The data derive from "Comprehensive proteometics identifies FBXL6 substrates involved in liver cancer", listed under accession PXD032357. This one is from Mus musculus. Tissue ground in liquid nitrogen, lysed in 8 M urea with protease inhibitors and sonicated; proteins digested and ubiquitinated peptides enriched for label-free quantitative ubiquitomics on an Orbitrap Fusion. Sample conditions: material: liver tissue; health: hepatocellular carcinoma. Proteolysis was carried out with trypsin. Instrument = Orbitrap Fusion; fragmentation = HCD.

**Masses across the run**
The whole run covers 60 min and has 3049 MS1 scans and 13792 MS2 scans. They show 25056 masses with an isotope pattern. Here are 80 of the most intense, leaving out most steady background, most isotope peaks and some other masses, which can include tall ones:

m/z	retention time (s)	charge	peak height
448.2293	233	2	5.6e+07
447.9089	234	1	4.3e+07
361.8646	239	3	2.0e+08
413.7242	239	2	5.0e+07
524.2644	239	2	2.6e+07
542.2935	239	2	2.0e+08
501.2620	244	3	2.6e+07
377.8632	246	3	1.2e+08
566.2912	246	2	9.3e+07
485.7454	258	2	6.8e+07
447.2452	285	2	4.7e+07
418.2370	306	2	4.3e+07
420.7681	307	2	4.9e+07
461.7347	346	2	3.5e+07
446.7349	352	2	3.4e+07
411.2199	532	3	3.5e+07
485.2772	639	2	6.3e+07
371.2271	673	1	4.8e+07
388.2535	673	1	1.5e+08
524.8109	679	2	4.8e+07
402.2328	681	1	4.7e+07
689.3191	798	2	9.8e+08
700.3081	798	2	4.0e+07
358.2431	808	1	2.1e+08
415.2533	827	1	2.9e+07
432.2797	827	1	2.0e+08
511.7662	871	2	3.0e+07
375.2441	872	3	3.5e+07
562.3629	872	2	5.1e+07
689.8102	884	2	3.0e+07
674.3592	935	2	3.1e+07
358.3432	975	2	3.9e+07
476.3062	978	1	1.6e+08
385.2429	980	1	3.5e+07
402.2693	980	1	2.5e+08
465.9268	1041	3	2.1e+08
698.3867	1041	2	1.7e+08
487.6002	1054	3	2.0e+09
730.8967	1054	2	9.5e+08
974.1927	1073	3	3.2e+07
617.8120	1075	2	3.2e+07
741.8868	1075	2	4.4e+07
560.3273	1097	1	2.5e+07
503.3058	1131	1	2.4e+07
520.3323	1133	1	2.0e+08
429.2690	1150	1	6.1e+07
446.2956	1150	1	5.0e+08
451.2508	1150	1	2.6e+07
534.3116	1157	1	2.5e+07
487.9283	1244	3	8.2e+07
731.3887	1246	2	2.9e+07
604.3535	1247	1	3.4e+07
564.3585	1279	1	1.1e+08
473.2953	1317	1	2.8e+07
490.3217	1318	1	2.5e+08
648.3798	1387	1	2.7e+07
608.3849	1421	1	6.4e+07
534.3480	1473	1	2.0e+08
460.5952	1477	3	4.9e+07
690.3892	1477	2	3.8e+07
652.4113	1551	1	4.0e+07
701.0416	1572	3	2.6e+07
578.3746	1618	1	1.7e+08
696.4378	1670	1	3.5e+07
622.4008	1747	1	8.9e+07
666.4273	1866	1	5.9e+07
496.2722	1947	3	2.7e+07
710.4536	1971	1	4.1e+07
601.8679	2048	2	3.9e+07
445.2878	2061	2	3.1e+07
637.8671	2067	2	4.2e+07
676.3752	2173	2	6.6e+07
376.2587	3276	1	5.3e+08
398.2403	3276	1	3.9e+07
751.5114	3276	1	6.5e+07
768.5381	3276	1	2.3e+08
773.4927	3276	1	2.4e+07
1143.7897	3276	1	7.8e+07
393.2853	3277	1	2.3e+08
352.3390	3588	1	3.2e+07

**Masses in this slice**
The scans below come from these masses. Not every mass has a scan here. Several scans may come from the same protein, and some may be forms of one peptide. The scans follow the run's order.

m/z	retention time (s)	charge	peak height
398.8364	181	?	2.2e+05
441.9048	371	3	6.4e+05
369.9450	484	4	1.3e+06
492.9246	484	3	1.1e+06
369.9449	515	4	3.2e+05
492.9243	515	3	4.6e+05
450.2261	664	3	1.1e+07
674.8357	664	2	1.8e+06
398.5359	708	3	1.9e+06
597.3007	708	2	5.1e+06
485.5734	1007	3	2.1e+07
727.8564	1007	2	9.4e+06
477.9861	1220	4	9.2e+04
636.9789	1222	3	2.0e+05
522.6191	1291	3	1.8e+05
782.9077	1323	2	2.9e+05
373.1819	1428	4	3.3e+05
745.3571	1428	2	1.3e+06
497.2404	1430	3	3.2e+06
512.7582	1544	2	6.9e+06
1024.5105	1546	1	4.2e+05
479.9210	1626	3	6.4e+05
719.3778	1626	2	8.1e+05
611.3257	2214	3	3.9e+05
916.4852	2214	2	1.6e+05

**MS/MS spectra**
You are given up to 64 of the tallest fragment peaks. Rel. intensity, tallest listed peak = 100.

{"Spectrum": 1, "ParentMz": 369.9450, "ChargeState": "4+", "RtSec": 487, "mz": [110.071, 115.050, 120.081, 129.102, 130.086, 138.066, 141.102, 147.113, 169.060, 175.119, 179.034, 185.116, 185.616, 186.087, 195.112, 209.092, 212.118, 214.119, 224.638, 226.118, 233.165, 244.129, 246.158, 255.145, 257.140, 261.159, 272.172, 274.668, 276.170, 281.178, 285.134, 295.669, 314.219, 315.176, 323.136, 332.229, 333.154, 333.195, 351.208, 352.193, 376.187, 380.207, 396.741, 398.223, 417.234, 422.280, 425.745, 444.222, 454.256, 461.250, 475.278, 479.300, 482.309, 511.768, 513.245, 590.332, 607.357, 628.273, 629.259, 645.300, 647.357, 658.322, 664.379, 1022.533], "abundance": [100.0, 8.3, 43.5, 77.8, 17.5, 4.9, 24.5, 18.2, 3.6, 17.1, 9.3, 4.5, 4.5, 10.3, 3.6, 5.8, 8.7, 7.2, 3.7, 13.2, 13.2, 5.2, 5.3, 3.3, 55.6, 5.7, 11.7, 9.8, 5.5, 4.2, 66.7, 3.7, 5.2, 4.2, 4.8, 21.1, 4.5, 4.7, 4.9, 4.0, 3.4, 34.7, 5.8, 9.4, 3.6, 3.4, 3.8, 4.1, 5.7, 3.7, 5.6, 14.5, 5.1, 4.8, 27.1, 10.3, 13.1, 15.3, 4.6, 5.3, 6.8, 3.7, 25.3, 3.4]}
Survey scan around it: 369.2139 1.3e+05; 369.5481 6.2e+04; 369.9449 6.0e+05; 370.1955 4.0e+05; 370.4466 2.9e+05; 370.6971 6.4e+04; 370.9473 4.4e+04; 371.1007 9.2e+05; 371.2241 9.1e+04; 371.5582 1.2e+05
Suggested sequence: HFLDDK[GG]GQFKK
Confidence in the match: firm
Explained peaks: 147.113 is y1, 422.280 is y3, 607.357 is y5, 285.134 is b2, 398.223 is b3, 513.245 is b4, 628.273 is b5, 444.222 is b10+++, 129.102 is y1-H2O, 130.086 is y1-NH3, 590.332 is y5-NH3, 295.669 is y5-NH3++, 380.207 is b3-H2O, 257.140 is a2, 186.087 is internal GQ, 233.165 is internal FL-CO, 261.159 is internal FL, 276.170 is internal FK, 333.154 is internal GQF, 376.187 is internal FLD, 461.250 is internal GQFK, 110.071 is Imm-H, 120.081 is Imm-F

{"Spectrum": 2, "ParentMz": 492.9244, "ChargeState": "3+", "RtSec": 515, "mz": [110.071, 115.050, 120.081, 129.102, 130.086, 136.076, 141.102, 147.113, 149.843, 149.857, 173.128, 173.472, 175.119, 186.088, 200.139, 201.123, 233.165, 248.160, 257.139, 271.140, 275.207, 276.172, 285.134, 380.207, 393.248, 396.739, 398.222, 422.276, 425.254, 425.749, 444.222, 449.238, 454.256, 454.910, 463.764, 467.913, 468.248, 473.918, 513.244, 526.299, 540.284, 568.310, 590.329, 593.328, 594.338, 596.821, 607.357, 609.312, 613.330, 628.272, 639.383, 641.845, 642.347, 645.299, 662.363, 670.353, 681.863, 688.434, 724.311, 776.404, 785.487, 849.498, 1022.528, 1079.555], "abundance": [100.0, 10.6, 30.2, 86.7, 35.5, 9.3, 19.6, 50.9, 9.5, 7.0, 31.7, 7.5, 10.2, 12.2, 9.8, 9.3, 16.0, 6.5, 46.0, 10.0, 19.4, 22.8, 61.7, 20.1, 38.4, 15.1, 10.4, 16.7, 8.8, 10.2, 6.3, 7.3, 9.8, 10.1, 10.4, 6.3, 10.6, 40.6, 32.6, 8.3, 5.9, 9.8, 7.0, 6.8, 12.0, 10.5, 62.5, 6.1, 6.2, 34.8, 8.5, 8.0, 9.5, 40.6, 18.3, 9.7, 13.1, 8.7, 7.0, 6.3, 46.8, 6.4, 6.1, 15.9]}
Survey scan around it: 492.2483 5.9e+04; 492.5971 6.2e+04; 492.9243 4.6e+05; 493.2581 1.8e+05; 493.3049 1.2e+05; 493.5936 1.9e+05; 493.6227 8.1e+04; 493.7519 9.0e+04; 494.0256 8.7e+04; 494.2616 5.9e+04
Same neutral mass as scan 1, at another charge and at about the same time. Shared peaks include scan 1's b2, b3, b4, b5, y1, y3 and y5.
Suggested sequence: HFLDDK[GG]GQFKK
Confidence in the match: firm
Explained peaks: 147.113 is y1, 275.207 is y2, 422.276 is y3, 607.357 is y5, 849.498 is y6, 425.254 is y6++, 1079.555 is y8, 540.284 is y8++, 596.821 is y9++, 670.353 is y10++, 285.134 is b2, 398.222 is b3, 513.244 is b4, 628.272 is b5, 129.102 is y1-H2O, 130.086 is y1-NH3, 590.329 is y5-NH3, 380.207 is b3-H2O, 257.139 is a2, 186.088 is internal GQ, 276.172 is internal FK, 110.071 is Imm-H, 120.081 is Imm-F

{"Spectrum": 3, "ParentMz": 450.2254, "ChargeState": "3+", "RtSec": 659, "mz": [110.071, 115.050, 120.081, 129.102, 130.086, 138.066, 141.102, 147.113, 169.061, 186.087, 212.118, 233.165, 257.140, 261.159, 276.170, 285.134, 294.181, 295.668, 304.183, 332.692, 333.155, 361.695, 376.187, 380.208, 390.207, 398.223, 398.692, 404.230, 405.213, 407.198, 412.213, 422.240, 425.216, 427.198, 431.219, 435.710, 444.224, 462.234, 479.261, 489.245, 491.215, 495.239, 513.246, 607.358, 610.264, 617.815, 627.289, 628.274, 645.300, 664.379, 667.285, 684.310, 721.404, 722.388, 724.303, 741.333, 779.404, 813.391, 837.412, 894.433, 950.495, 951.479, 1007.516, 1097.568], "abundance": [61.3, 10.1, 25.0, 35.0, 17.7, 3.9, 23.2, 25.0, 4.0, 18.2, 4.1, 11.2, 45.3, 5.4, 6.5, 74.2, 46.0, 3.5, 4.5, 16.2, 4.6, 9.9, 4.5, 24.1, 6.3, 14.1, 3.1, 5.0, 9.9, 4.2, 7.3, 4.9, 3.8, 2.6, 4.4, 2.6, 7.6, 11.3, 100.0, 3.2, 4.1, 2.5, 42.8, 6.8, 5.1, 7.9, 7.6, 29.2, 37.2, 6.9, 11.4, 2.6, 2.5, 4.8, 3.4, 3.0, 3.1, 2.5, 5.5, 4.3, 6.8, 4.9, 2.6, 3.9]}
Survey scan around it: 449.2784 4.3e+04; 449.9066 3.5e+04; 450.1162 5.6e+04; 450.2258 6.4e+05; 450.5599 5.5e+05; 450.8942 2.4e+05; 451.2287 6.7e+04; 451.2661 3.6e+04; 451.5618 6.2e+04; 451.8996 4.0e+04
Relative to scan 1, the neutral mass is about 128.10 Da lighter. Shared peaks include that scan's b2, b3, b4, b5 and y1. Shifted by that mass: that scan's y3 to 294.181 (y2 here), y5 to 479.261 (y4 here).
Suggested sequence: HFLDDK[GG]GQFK
Confidence in the match: firm
Explained peaks: 147.113 is y1, 294.181 is y2, 422.240 is y3, 479.261 is y4, 721.404 is y5, 285.134 is b2, 398.223 is b3, 513.246 is b4, 628.274 is b5, 435.710 is b6++, 129.102 is y1-H2O, 130.086 is y1-NH3, 276.170 is y2-H2O, 404.230 is y3-H2O, 405.213 is y3-NH3, 462.234 is y4-NH3, 380.208 is b3-H2O, 495.239 is b4-H2O, 610.264 is b5-H2O, 427.198 is b6-NH3++, 257.140 is a2, 444.224 is precursor-H2O+++, 186.087 is internal GQ, 233.165 is internal FL-CO, 261.159 is internal FL, 333.155 is internal GQF, 376.187 is internal FLD, 491.215 is internal FLDD, 110.071 is Imm-H, 120.081 is Imm-F

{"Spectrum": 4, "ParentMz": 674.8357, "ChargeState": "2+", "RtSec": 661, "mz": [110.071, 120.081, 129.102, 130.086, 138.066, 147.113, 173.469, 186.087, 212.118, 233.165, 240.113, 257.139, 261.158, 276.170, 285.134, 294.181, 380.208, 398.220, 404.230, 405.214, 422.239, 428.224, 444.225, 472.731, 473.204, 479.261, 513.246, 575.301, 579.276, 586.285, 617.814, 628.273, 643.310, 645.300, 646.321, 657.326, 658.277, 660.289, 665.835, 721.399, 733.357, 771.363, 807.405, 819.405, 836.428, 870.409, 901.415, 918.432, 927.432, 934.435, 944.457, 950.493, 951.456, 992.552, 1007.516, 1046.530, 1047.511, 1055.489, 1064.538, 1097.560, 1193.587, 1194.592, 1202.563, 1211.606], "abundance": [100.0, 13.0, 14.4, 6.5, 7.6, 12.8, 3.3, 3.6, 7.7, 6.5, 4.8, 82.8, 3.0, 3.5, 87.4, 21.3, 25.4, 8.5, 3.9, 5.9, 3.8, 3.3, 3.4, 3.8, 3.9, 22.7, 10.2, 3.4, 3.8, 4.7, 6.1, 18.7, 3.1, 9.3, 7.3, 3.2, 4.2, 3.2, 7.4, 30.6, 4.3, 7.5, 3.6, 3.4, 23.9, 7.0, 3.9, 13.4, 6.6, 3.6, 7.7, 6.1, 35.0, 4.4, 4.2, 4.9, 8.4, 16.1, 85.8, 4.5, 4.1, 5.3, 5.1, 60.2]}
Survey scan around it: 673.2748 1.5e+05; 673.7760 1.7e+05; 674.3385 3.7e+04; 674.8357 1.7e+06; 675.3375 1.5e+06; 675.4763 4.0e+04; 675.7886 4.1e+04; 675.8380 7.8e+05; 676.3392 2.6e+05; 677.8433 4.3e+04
The same neutral mass as scan 3, in a different charge state and at about the same time. Recurring here: scan 3's b3, b4, b5, y1, y2, y3, y4 and y5.
Suggested sequence: HFLDDK[GG]GQFK
Confidence in the match: firm
Explained peaks: 147.113 is y1, 294.181 is y2, 422.239 is y3, 479.261 is y4, 721.399 is y5, 836.428 is y6, 951.456 is y7, 1064.538 is y8, 1211.606 is y9, 285.134 is b2, 398.220 is b3, 513.246 is b4, 628.273 is b5, 870.409 is b6, 927.432 is b7, 1055.489 is b8, 1202.563 is b9, 129.102 is y1-H2O, 130.086 is y1-NH3, 276.170 is y2-H2O, 404.230 is y3-H2O, 405.214 is y3-NH3, 819.405 is y6-NH3, 934.435 is y7-NH3, 1046.530 is y8-H2O, 1047.511 is y8-NH3, 1193.587 is y9-H2O, 1194.592 is y9-NH3, 380.208 is b3-H2O, 257.139 is a2, 665.835 is precursor-H2O++, 186.087 is internal GQ, 233.165 is internal FL-CO, 261.158 is internal FL, 428.224 is internal K[GG]GQ, 586.285 is internal LDDK[GG], 110.071 is Imm-H, 120.081 is Imm-F

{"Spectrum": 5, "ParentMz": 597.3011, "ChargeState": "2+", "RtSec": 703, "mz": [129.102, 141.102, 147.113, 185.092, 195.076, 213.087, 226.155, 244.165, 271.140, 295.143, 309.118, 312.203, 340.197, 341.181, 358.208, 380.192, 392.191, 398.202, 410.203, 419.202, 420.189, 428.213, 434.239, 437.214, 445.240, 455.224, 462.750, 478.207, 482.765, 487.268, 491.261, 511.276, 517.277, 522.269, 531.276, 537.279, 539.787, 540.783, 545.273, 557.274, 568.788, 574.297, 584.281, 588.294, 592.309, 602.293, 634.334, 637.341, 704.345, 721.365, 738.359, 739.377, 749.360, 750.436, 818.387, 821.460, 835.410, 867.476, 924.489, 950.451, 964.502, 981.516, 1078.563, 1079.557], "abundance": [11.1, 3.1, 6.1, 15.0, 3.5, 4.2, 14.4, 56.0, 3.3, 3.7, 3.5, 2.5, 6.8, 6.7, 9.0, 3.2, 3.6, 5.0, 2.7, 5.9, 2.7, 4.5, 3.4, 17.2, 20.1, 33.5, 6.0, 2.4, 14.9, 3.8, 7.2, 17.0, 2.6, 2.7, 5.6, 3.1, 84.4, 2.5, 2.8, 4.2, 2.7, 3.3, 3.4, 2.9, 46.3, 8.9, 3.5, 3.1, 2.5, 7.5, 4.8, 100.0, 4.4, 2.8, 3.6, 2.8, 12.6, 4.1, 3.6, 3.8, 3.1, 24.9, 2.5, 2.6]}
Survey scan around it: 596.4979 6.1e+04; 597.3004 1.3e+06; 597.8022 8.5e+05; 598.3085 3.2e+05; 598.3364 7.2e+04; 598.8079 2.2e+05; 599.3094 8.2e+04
Suggested sequence: DPK[GG]FFSNPK
Confidence in the match: firm
Explained peaks: 147.113 is y1, 244.165 is y2, 358.208 is y3, 445.240 is y4, 592.309 is y5, 739.377 is y6, 981.516 is y7, 491.261 is y7++, 1078.563 is y8, 539.787 is y8++, 213.087 is b2, 455.224 is b3, 602.293 is b4, 749.360 is b5, 129.102 is y1-H2O, 226.155 is y2-H2O, 340.197 is y3-H2O, 341.181 is y3-NH3, 428.213 is y4-NH3, 574.297 is y5-H2O, 721.365 is y6-H2O, 531.276 is y8-NH3++, 195.076 is b2-H2O, 437.214 is b3-H2O, 584.281 is b4-H2O, 818.387 is b6-H2O, 185.092 is a2, 588.294 is precursor-H2O++, 295.143 is internal FF, 487.268 is internal PK[GG]F, 537.279 is internal K[GG]FF, 634.334 is internal PK[GG]FF, 835.410 is internal PK[GG]FFSN, 1079.557 is y8 M+1

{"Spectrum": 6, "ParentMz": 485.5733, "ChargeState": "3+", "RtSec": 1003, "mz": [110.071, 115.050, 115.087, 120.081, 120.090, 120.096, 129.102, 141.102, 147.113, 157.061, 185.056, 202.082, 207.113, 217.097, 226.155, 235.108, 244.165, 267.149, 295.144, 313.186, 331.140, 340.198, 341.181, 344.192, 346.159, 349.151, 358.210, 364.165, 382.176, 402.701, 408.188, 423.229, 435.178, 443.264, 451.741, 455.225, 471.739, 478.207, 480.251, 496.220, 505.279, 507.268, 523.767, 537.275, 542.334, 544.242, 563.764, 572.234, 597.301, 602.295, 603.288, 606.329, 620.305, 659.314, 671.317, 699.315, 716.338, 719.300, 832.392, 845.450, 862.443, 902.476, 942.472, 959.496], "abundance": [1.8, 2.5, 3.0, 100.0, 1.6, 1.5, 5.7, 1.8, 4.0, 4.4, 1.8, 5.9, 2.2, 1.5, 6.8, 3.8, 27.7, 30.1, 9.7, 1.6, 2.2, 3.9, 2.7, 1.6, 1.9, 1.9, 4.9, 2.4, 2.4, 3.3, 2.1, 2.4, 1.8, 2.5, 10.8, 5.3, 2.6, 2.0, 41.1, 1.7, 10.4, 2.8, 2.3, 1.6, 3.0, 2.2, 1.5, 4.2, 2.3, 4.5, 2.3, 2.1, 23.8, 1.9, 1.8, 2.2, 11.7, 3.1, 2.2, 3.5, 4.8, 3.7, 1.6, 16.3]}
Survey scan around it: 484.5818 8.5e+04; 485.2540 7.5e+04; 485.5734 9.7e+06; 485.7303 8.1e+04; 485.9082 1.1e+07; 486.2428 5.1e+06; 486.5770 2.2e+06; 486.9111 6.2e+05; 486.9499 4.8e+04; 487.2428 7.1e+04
Suggested sequence: FFSNPK[GG]DFNPK
Confidence in the match: firm
Explained peaks: 147.113 is y1, 244.165 is y2, 358.210 is y3, 505.279 is y4, 620.305 is y5, 862.443 is y6, 959.496 is y7, 480.251 is y7++, 537.275 is y8++, 295.144 is b2, 382.176 is b3, 496.220 is b4, 129.102 is y1-H2O, 226.155 is y2-H2O, 340.198 is y3-H2O, 341.181 is y3-NH3, 602.295 is y5-H2O, 942.472 is y7-NH3, 471.739 is y7-NH3++, 364.165 is b3-H2O, 478.207 is b4-H2O, 267.149 is a2, 202.082 is internal SN, 207.113 is internal FS-CO, 217.097 is internal FS-H2O, 235.108 is internal FS, 331.140 is internal FSN-H2O, 349.151 is internal FSN, 455.225 is internal PK[GG]D, 716.338 is internal PK[GG]DFN, 120.081 is Imm-F

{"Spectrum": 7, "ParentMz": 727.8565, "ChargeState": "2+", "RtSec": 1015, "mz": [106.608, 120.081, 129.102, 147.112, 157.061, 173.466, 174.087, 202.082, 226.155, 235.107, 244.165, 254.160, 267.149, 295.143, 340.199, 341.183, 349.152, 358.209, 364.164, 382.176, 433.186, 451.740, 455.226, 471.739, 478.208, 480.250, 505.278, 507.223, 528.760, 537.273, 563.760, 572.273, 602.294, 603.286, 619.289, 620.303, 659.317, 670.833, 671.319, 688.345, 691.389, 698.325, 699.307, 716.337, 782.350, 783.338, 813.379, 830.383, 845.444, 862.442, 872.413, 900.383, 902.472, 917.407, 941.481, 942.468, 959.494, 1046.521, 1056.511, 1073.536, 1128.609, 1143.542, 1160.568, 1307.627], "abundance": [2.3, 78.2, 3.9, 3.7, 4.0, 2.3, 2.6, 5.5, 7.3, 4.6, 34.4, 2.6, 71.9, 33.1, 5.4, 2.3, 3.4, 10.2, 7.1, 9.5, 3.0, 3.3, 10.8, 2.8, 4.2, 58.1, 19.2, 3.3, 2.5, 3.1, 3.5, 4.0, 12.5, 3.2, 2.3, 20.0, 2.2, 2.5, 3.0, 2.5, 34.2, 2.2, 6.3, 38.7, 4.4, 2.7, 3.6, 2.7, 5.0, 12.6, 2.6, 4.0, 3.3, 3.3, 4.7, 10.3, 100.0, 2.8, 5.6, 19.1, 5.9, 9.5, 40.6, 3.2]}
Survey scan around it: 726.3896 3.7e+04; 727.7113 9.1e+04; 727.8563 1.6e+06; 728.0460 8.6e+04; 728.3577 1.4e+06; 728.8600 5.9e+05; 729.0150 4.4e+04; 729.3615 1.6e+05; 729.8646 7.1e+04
The same neutral mass as scan 6, in a different charge state and at about the same time. The peaks in common include that scan's y2, y3, y4, y5, y6, y7, y7++ and y8++.
Suggested sequence: FFSNPK[GG]DFNPK
Confidence in the match: firm
Explained peaks: 147.112 is y1, 244.165 is y2, 358.209 is y3, 505.278 is y4, 620.303 is y5, 862.442 is y6, 959.494 is y7, 480.250 is y7++, 1073.536 is y8, 537.273 is y8++, 1160.568 is y9, 1307.627 is y10, 295.143 is b2, 382.176 is b3, 129.102 is y1-H2O, 226.155 is y2-H2O, 340.199 is y3-H2O, 341.183 is y3-NH3, 602.294 is y5-H2O, 941.481 is y7-H2O, 942.468 is y7-NH3, 471.739 is y7-NH3++, 1056.511 is y8-NH3, 528.760 is y8-NH3++, 1143.542 is y9-NH3, 572.273 is y9-NH3++, 364.164 is b3-H2O, 478.208 is b4-H2O, 267.149 is a2, 174.087 is internal SN-CO, 202.082 is internal SN, 235.107 is internal FS, 349.152 is internal FSN, 455.226 is internal PK[GG]D, 716.337 is internal PK[GG]DFN, 120.081 is Imm-F

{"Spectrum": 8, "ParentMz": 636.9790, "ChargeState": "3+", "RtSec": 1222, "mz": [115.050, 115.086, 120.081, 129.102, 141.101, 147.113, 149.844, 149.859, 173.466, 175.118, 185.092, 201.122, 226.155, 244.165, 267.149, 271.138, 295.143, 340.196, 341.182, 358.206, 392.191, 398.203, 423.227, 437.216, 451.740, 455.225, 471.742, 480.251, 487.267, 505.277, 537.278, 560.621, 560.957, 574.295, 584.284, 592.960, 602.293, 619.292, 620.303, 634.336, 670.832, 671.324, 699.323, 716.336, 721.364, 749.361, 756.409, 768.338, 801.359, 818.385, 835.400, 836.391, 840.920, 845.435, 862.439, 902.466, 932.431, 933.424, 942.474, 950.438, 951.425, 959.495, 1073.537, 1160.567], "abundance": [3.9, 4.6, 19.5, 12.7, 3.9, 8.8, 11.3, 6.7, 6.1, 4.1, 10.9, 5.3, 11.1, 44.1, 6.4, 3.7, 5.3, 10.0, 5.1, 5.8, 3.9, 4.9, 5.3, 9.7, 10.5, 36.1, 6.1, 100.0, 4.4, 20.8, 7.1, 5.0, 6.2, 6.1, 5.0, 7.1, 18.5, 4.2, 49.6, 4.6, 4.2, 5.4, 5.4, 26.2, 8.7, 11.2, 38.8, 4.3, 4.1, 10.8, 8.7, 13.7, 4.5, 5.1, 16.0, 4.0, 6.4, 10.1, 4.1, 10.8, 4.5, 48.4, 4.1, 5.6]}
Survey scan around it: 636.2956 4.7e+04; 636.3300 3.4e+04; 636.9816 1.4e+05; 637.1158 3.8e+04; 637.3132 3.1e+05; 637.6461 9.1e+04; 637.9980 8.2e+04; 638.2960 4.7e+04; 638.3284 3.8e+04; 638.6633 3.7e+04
Relative to scan 7, this peptide measures about 454.22 Da heavier. Shared peaks include that scan's y3, y4, y5, y6, y7, y7++, y8 and y9. Moved by the same mass: scan 7's b2 to 749.361 (b5 here), b3 to 836.391 (b6 here).
Suggested sequence: DPK[GG]FFSNPK[GG]DFNPK
Confidence in the match: good
Explained peaks: 147.113 is y1, 244.165 is y2, 358.206 is y3, 505.277 is y4, 620.303 is y5, 862.439 is y6, 959.495 is y7, 480.251 is y7++, 1073.537 is y8, 1160.567 is y9, 455.225 is b3, 602.293 is b4, 749.361 is b5, 836.391 is b6, 950.438 is b7, 129.102 is y1-H2O, 226.155 is y2-H2O, 340.196 is y3-H2O, 341.182 is y3-NH3, 487.267 is y4-H2O, 942.474 is y7-NH3, 471.742 is y7-NH3++, 437.216 is b3-H2O, 584.284 is b4-H2O, 818.385 is b6-H2O, 932.431 is b7-H2O, 185.092 is a2, 574.295 is a4, 721.364 is a5, 267.149 is internal FF-CO, 295.143 is internal FF, 537.278 is internal K[GG]FF, 634.336 is internal PK[GG]FF, 716.336 is internal PK[GG]DFN, 120.081 is Imm-F

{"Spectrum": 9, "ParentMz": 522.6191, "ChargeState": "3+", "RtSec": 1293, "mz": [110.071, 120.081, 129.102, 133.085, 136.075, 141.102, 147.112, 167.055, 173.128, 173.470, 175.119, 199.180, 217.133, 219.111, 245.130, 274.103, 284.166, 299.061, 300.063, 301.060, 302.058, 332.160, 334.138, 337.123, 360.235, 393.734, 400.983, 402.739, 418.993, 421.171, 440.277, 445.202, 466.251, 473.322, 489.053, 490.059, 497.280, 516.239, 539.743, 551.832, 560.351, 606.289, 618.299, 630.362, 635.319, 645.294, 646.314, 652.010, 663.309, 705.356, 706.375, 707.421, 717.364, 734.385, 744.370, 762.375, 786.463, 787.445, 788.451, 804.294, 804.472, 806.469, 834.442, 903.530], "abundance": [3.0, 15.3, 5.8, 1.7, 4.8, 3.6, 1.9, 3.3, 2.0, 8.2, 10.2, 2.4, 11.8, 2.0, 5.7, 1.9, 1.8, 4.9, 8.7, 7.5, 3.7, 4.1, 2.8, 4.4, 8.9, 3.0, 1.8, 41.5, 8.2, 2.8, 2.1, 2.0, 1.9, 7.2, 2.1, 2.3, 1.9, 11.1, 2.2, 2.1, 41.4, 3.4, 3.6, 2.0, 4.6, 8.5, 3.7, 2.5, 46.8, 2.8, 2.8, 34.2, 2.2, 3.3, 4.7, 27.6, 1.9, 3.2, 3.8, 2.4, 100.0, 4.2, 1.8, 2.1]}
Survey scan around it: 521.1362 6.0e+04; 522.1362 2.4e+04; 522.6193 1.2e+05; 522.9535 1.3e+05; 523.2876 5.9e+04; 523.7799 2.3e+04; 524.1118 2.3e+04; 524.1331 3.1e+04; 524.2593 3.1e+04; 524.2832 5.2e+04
Suggested sequence: K[GG]SDAFVPFSIGKR
Confidence in the match: firm
Explained peaks: 175.119 is y1, 360.235 is y3, 473.322 is y4, 560.351 is y5, 707.421 is y6, 804.472 is y7, 402.739 is y7++, 903.530 is y8, 445.202 is b3, 516.239 is b4, 663.309 is b5, 332.160 is b5++, 762.375 is b6, 786.463 is y7-H2O, 787.445 is y7-NH3, 393.734 is y7-H2O++, 645.294 is b5-H2O, 744.370 is b6-H2O, 635.319 is a5, 734.385 is a6, 217.133 is internal PF-CO, 219.111 is internal AF, 245.130 is internal PF, 274.103 is internal SDA, 334.138 is internal DAF, 421.171 is internal SDAF, 630.362 is internal PFSIGK, 120.081 is Imm-F

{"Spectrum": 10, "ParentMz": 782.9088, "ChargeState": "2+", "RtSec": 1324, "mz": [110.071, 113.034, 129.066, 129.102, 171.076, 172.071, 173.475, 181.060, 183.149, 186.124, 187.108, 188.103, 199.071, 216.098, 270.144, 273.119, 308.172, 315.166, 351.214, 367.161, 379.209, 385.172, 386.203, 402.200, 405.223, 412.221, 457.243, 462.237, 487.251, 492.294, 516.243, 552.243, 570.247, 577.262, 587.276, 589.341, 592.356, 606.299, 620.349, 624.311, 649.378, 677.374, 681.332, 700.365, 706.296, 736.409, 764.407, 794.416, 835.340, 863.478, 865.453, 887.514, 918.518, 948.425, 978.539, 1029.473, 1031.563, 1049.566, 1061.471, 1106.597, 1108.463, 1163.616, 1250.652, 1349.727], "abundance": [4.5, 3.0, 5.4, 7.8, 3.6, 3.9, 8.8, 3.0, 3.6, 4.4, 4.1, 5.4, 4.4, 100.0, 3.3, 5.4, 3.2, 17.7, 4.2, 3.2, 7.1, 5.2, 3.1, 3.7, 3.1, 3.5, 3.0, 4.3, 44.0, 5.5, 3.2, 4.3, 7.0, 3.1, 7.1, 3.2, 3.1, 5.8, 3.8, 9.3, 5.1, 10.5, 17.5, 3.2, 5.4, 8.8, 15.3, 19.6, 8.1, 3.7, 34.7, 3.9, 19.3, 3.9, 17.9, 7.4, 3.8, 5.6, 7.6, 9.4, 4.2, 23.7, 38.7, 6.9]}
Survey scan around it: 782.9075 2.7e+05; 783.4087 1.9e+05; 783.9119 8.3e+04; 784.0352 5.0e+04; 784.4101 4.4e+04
Suggested sequence: TNVSGGAIALGHPLGGSG
Confidence in the match: firm
Explained peaks: 487.251 is y6, 624.311 is y7, 681.332 is y8, 794.416 is y9, 865.453 is y10, 978.539 is y11, 1049.566 is y12, 1106.597 is y13, 1163.616 is y14, 1250.652 is y15, 1349.727 is y16, 216.098 is b2, 315.166 is b3, 402.200 is b4, 516.243 is b6, 587.276 is b7, 700.365 is b8, 606.299 is y7-H2O, 1031.563 is y12-H2O, 199.071 is b2-NH3, 385.172 is b4-NH3, 570.247 is b7-NH3, 188.103 is a2, 129.066 is internal GA, 187.108 is internal VS, 273.119 is internal SGGA, 308.172 is internal LGH, 379.209 is internal ALGH, 405.223 is internal LGHP, 412.221 is internal PLGGS, 110.071 is Imm-H

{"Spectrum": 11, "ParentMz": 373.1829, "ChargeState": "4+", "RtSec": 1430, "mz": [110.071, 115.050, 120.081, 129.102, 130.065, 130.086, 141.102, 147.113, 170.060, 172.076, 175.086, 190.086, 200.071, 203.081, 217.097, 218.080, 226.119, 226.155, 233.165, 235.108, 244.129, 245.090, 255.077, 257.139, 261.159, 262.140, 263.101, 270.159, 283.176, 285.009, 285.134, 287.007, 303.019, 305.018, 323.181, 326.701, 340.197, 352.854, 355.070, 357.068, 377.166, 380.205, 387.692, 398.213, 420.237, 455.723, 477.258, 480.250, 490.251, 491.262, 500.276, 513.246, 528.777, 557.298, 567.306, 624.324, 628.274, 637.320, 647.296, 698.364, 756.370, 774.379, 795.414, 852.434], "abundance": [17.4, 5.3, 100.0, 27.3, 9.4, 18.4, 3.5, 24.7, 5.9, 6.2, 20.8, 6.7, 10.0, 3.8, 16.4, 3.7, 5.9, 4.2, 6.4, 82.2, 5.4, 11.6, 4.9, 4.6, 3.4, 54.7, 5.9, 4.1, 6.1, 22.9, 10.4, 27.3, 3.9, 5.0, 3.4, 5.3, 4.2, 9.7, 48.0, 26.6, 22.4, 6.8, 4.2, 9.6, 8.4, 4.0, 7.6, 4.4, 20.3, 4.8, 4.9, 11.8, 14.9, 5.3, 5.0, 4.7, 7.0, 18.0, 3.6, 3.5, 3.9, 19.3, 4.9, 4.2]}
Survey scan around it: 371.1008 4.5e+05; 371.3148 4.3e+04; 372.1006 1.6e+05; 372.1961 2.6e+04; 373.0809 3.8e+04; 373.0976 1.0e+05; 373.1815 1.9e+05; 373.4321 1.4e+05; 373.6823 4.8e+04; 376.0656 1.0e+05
Suggested sequence: DFNPK[GG]HFLDDK
Confidence in the match: firm
Explained peaks: 147.113 is y1, 262.140 is y2, 377.166 is y3, 490.251 is y4, 637.320 is y5, 774.379 is y6, 387.692 is y6++, 263.101 is b2, 285.134 is b6+++, 129.102 is y1-H2O, 130.086 is y1-NH3, 244.129 is y2-H2O, 756.370 is y6-H2O, 245.090 is b2-H2O, 235.108 is a2, 233.165 is internal FL-CO, 261.159 is internal FL, 340.197 is internal PK[GG], 380.205 is internal K[GG]H, 477.258 is internal PK[GG]H, 513.246 is internal HFLD, 624.324 is internal PK[GG]HF, 852.434 is internal PK[GG]HFLD, 110.071 is Imm-H, 120.081 is Imm-F

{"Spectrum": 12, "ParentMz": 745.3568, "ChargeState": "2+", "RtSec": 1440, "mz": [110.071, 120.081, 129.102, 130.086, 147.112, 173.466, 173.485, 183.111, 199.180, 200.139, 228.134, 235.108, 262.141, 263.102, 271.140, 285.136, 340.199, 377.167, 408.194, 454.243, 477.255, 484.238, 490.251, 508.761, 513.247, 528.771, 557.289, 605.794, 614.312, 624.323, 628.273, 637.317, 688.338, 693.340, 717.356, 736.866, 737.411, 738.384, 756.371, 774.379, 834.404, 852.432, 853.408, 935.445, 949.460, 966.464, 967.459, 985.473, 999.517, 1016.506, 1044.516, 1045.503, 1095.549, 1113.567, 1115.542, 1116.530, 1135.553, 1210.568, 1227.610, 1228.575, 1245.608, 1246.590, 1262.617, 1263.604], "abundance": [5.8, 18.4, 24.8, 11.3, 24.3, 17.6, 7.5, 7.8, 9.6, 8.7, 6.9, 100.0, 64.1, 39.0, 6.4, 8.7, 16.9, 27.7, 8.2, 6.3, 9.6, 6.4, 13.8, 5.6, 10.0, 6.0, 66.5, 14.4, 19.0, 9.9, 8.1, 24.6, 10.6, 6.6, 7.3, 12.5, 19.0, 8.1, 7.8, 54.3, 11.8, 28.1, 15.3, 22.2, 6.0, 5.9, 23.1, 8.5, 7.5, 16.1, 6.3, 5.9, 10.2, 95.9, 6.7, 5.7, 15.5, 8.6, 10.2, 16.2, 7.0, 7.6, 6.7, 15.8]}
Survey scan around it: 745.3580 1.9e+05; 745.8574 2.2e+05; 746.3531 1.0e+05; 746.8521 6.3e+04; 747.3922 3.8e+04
Same neutral mass as scan 11, in a different charge state and at about the same time. The peaks in common include scan 11's b2, y1, y2, y3, y4, y5 and y6.
Suggested sequence: DFNPK[GG]HFLDDK
Confidence in the match: firm
Explained peaks: 147.112 is y1, 262.141 is y2, 377.167 is y3, 490.251 is y4, 637.317 is y5, 774.379 is y6, 1016.506 is y7, 508.761 is y7++, 1227.610 is y9, 614.312 is y9++, 263.102 is b2, 853.408 is b6, 1113.567 is b8, 1228.575 is b9, 129.102 is y1-H2O, 130.086 is y1-NH3, 756.371 is y6-H2O, 1095.549 is b8-H2O, 1210.568 is b9-H2O, 605.794 is b9-H2O++, 235.108 is a2, 285.136 is internal HF, 340.199 is internal PK[GG], 454.243 is internal NPK[GG], 477.255 is internal PK[GG]H, 513.247 is internal HFLD, 624.323 is internal PK[GG]HF, 737.411 is internal PK[GG]HFL, 852.432 is internal PK[GG]HFLD, 110.071 is Imm-H, 120.081 is Imm-F

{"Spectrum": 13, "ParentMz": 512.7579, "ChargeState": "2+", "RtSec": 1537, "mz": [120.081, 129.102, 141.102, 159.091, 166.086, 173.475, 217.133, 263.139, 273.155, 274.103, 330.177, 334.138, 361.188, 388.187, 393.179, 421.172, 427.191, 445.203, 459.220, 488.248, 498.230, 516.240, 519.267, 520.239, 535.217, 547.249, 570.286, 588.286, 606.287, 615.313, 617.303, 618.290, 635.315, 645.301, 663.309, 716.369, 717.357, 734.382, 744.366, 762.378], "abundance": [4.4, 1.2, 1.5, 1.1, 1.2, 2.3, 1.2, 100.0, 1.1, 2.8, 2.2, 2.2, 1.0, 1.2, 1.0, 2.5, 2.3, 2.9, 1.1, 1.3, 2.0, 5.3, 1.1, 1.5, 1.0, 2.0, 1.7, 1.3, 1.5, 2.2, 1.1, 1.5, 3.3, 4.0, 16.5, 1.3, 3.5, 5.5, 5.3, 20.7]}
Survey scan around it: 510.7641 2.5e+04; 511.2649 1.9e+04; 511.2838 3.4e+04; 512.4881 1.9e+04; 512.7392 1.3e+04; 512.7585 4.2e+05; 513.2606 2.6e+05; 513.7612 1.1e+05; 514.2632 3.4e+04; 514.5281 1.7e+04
Compared with scan 9, this peptide measures about 541.33 Da lighter. The peaks in common include scan 9's b3, b4, b5 and b6. Moved by the same mass: that scan's y6 to 166.086 (y1 here), y7 to 263.139 (y2 here).
Suggested sequence: K[GG]SDAFVPF
Confidence in the match: firm
Explained peaks: 166.086 is y1, 263.139 is y2, 330.177 is b2, 445.203 is b3, 516.240 is b4, 663.309 is b5, 762.378 is b6, 427.191 is b3-H2O, 498.230 is b4-H2O, 645.301 is b5-H2O, 744.366 is b6-H2O, 488.248 is a4, 635.315 is a5, 734.382 is a6, 274.103 is internal SDA, 334.138 is internal DAF, 421.172 is internal SDAF, 120.081 is Imm-F

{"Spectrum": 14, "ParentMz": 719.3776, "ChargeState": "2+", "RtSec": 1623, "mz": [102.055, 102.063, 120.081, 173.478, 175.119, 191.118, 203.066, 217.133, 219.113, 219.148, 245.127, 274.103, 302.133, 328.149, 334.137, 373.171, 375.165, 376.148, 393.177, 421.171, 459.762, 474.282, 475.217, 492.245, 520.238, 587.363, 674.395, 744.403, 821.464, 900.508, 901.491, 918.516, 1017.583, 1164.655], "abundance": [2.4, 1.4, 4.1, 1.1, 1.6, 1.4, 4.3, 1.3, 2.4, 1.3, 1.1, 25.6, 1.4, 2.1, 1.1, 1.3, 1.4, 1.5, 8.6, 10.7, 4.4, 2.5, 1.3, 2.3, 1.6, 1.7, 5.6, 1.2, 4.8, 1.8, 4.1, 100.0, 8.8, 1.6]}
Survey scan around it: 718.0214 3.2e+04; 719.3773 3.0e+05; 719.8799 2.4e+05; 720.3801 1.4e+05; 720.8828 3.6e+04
Suggested sequence: SDAFVPFSIGK[GG]R
Confidence in the match: firm
Explained peaks: 175.119 is y1, 474.282 is y3, 587.363 is y4, 674.395 is y5, 821.464 is y6, 918.516 is y7, 459.762 is y7++, 1017.583 is y8, 1164.655 is y9, 203.066 is b2, 274.103 is b3, 421.171 is b4, 520.238 is b5, 900.508 is y7-H2O, 901.491 is y7-NH3, 393.177 is a4, 492.245 is a5, 191.118 is internal AF-CO, 217.133 is internal PF-CO, 219.113 is internal AF, 245.127 is internal PF, 334.137 is internal DAF, 744.403 is internal PFSIGK[GG], 120.081 is Imm-F

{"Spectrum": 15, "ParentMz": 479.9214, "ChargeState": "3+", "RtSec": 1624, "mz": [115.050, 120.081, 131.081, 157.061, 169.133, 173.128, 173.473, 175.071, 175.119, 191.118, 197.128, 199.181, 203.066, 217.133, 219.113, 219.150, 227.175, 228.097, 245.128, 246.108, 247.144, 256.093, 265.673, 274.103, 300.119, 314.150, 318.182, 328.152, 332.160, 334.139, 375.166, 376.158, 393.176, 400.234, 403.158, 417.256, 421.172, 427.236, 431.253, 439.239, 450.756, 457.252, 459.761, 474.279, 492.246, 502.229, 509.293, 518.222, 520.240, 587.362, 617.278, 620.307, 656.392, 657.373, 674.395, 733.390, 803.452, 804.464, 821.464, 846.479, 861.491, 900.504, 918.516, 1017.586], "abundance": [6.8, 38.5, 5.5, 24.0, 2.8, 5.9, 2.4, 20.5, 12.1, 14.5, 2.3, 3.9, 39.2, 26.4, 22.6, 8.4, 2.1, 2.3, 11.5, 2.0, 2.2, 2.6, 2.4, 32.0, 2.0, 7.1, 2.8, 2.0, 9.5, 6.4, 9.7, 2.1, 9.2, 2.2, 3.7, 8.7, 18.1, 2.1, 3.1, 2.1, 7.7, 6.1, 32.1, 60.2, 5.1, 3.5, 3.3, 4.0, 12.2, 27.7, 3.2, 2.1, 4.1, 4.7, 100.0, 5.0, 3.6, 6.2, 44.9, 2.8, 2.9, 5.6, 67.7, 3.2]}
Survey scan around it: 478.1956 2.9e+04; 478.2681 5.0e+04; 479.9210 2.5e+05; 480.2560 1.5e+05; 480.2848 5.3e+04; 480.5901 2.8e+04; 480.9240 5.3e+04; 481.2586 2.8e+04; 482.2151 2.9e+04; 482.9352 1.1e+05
Same neutral mass as scan 14, at another charge and at about the same time. Shared peaks include that scan's y1, y3, y4, y5, y6, y7, y7++ and y8.
Suggested sequence: SDAFVPFSIGK[GG]R
Confidence in the match: firm
Explained peaks: 175.119 is y1, 417.256 is y2, 474.279 is y3, 587.362 is y4, 674.395 is y5, 821.464 is y6, 918.516 is y7, 459.761 is y7++, 1017.586 is y8, 509.293 is y8++, 203.066 is b2, 274.103 is b3, 421.172 is b4, 520.240 is b5, 400.234 is y2-NH3, 457.252 is y3-NH3, 657.373 is y5-NH3, 803.452 is y6-H2O, 900.504 is y7-H2O, 450.756 is y7-H2O++, 256.093 is b3-H2O, 403.158 is b4-H2O, 502.229 is b5-H2O, 175.071 is a2, 246.108 is a3, 393.176 is a4, 492.246 is a5, 169.133 is internal VP-CO, 191.118 is internal AF-CO, 197.128 is internal VP, 217.133 is internal PF-CO, 219.113 is internal AF, 219.150 is internal FV-CO, 245.128 is internal PF, 247.144 is internal FV, 314.150 is internal PFS-H2O, 318.182 is internal AFV, 332.160 is internal PFS, 334.139 is internal DAF, 120.081 is Imm-F

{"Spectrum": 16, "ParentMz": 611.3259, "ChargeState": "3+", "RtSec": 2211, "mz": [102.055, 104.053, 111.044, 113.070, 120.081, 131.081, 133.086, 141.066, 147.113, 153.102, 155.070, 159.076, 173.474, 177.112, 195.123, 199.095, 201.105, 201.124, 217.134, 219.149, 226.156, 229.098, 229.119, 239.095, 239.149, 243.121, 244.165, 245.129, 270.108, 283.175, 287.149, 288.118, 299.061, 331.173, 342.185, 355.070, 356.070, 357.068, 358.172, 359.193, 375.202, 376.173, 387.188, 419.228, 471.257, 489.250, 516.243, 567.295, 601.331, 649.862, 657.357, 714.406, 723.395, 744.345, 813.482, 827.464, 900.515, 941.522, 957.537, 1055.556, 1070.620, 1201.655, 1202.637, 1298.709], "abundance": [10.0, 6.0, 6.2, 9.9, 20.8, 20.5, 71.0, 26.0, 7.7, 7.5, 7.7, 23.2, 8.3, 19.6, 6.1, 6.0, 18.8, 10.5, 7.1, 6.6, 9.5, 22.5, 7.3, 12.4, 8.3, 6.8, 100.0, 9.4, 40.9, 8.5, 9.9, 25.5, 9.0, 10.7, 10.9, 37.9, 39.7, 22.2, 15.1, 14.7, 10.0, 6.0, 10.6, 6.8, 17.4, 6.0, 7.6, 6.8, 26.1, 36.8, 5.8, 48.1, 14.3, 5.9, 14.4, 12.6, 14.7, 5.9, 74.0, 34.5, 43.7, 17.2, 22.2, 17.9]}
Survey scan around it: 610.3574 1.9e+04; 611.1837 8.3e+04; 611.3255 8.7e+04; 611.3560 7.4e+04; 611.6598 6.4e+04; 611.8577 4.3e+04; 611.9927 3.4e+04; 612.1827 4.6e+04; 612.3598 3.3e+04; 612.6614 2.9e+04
Suggested sequence: GTEVFPMLGSVLK[GG]DPK
Confidence in the match: firm
Explained peaks: 147.113 is y1, 244.165 is y2, 359.193 is y3, 601.331 is y4, 813.482 is y6, 900.515 is y7, 957.537 is y8, 1070.620 is y9, 1201.655 is y10, 1298.709 is y11, 649.862 is y11++, 723.395 is y12++, 159.076 is b2, 288.118 is b3, 387.188 is b4, 226.156 is y2-H2O, 141.066 is b2-H2O, 270.108 is b3-H2O, 516.243 is b5-H2O, 744.345 is b7-H2O, 131.081 is a2, 201.124 is internal EV-CO, 217.134 is internal FP-CO, 229.119 is internal EV, 245.129 is internal FP, 342.185 is internal PML, 358.172 is internal K[GG]D, 471.257 is internal LK[GG]D, 489.250 is internal FPML, 102.055 is Imm-E, 104.053 is Imm-M, 120.081 is Imm-F

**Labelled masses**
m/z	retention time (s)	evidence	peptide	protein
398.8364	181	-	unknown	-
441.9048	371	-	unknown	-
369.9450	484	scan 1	HFLDDK[GG]GQFKK	Cyp2a4 (or a close relative)
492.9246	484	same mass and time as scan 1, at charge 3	HFLDDK[GG]GQFKK	Cyp2a4 (or a close relative)
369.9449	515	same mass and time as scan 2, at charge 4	HFLDDK[GG]GQFKK	Cyp2a4 (or a close relative)
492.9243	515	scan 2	HFLDDK[GG]GQFKK	Cyp2a4 (or a close relative)
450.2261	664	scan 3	HFLDDK[GG]GQFK	Cyp2a4 (or a close relative)
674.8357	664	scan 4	HFLDDK[GG]GQFK	Cyp2a4 (or a close relative)
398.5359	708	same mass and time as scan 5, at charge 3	DPK[GG]FFSNPK	Cyp2a4 (or a close relative)
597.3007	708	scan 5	DPK[GG]FFSNPK	Cyp2a4 (or a close relative)
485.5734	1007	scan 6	FFSNPK[GG]DFNPK	Cyp2a4 (or a close relative)
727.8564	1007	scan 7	FFSNPK[GG]DFNPK	Cyp2a4 (or a close relative)
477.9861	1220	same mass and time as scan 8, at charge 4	DPK[GG]FFSNPK[GG]DFNPK	Cyp2a4 (or a close relative)
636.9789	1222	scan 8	DPK[GG]FFSNPK[GG]DFNPK	Cyp2a4 (or a close relative)
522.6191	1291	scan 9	K[GG]SDAFVPFSIGKR	Cyp2a4
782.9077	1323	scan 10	TNVSGGAIALGHPLGGSG	Acaa2
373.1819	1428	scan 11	DFNPK[GG]HFLDDK	Cyp2a4 (or a close relative)
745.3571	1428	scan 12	DFNPK[GG]HFLDDK	Cyp2a4 (or a close relative)
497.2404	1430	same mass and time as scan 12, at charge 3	DFNPK[GG]HFLDDK	Cyp2a4 (or a close relative)
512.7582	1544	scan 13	K[GG]SDAFVPF	Cyp2a4
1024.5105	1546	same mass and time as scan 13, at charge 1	K[GG]SDAFVPF	Cyp2a4
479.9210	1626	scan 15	SDAFVPFSIGK[GG]R	Cyp2a4
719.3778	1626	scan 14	SDAFVPFSIGK[GG]R	Cyp2a4
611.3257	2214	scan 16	GTEVFPMLGSVLK[GG]DPK	Cyp2a4 (or a close relative)
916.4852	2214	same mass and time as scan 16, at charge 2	GTEVFPMLGSVLK[GG]DPK	Cyp2a4 (or a close relative)

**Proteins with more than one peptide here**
- Scans 1, 2, 3, 4, 5, 6, 7, 8, 9, 11, 12, 13, 14, 15 and 16: 10 peptides of Cytochrome P450 2A4 (Cyp2a4, P15392). These scans cover residues 388-437 of its 494 residues. 7 of the peptides could also come from a close relative.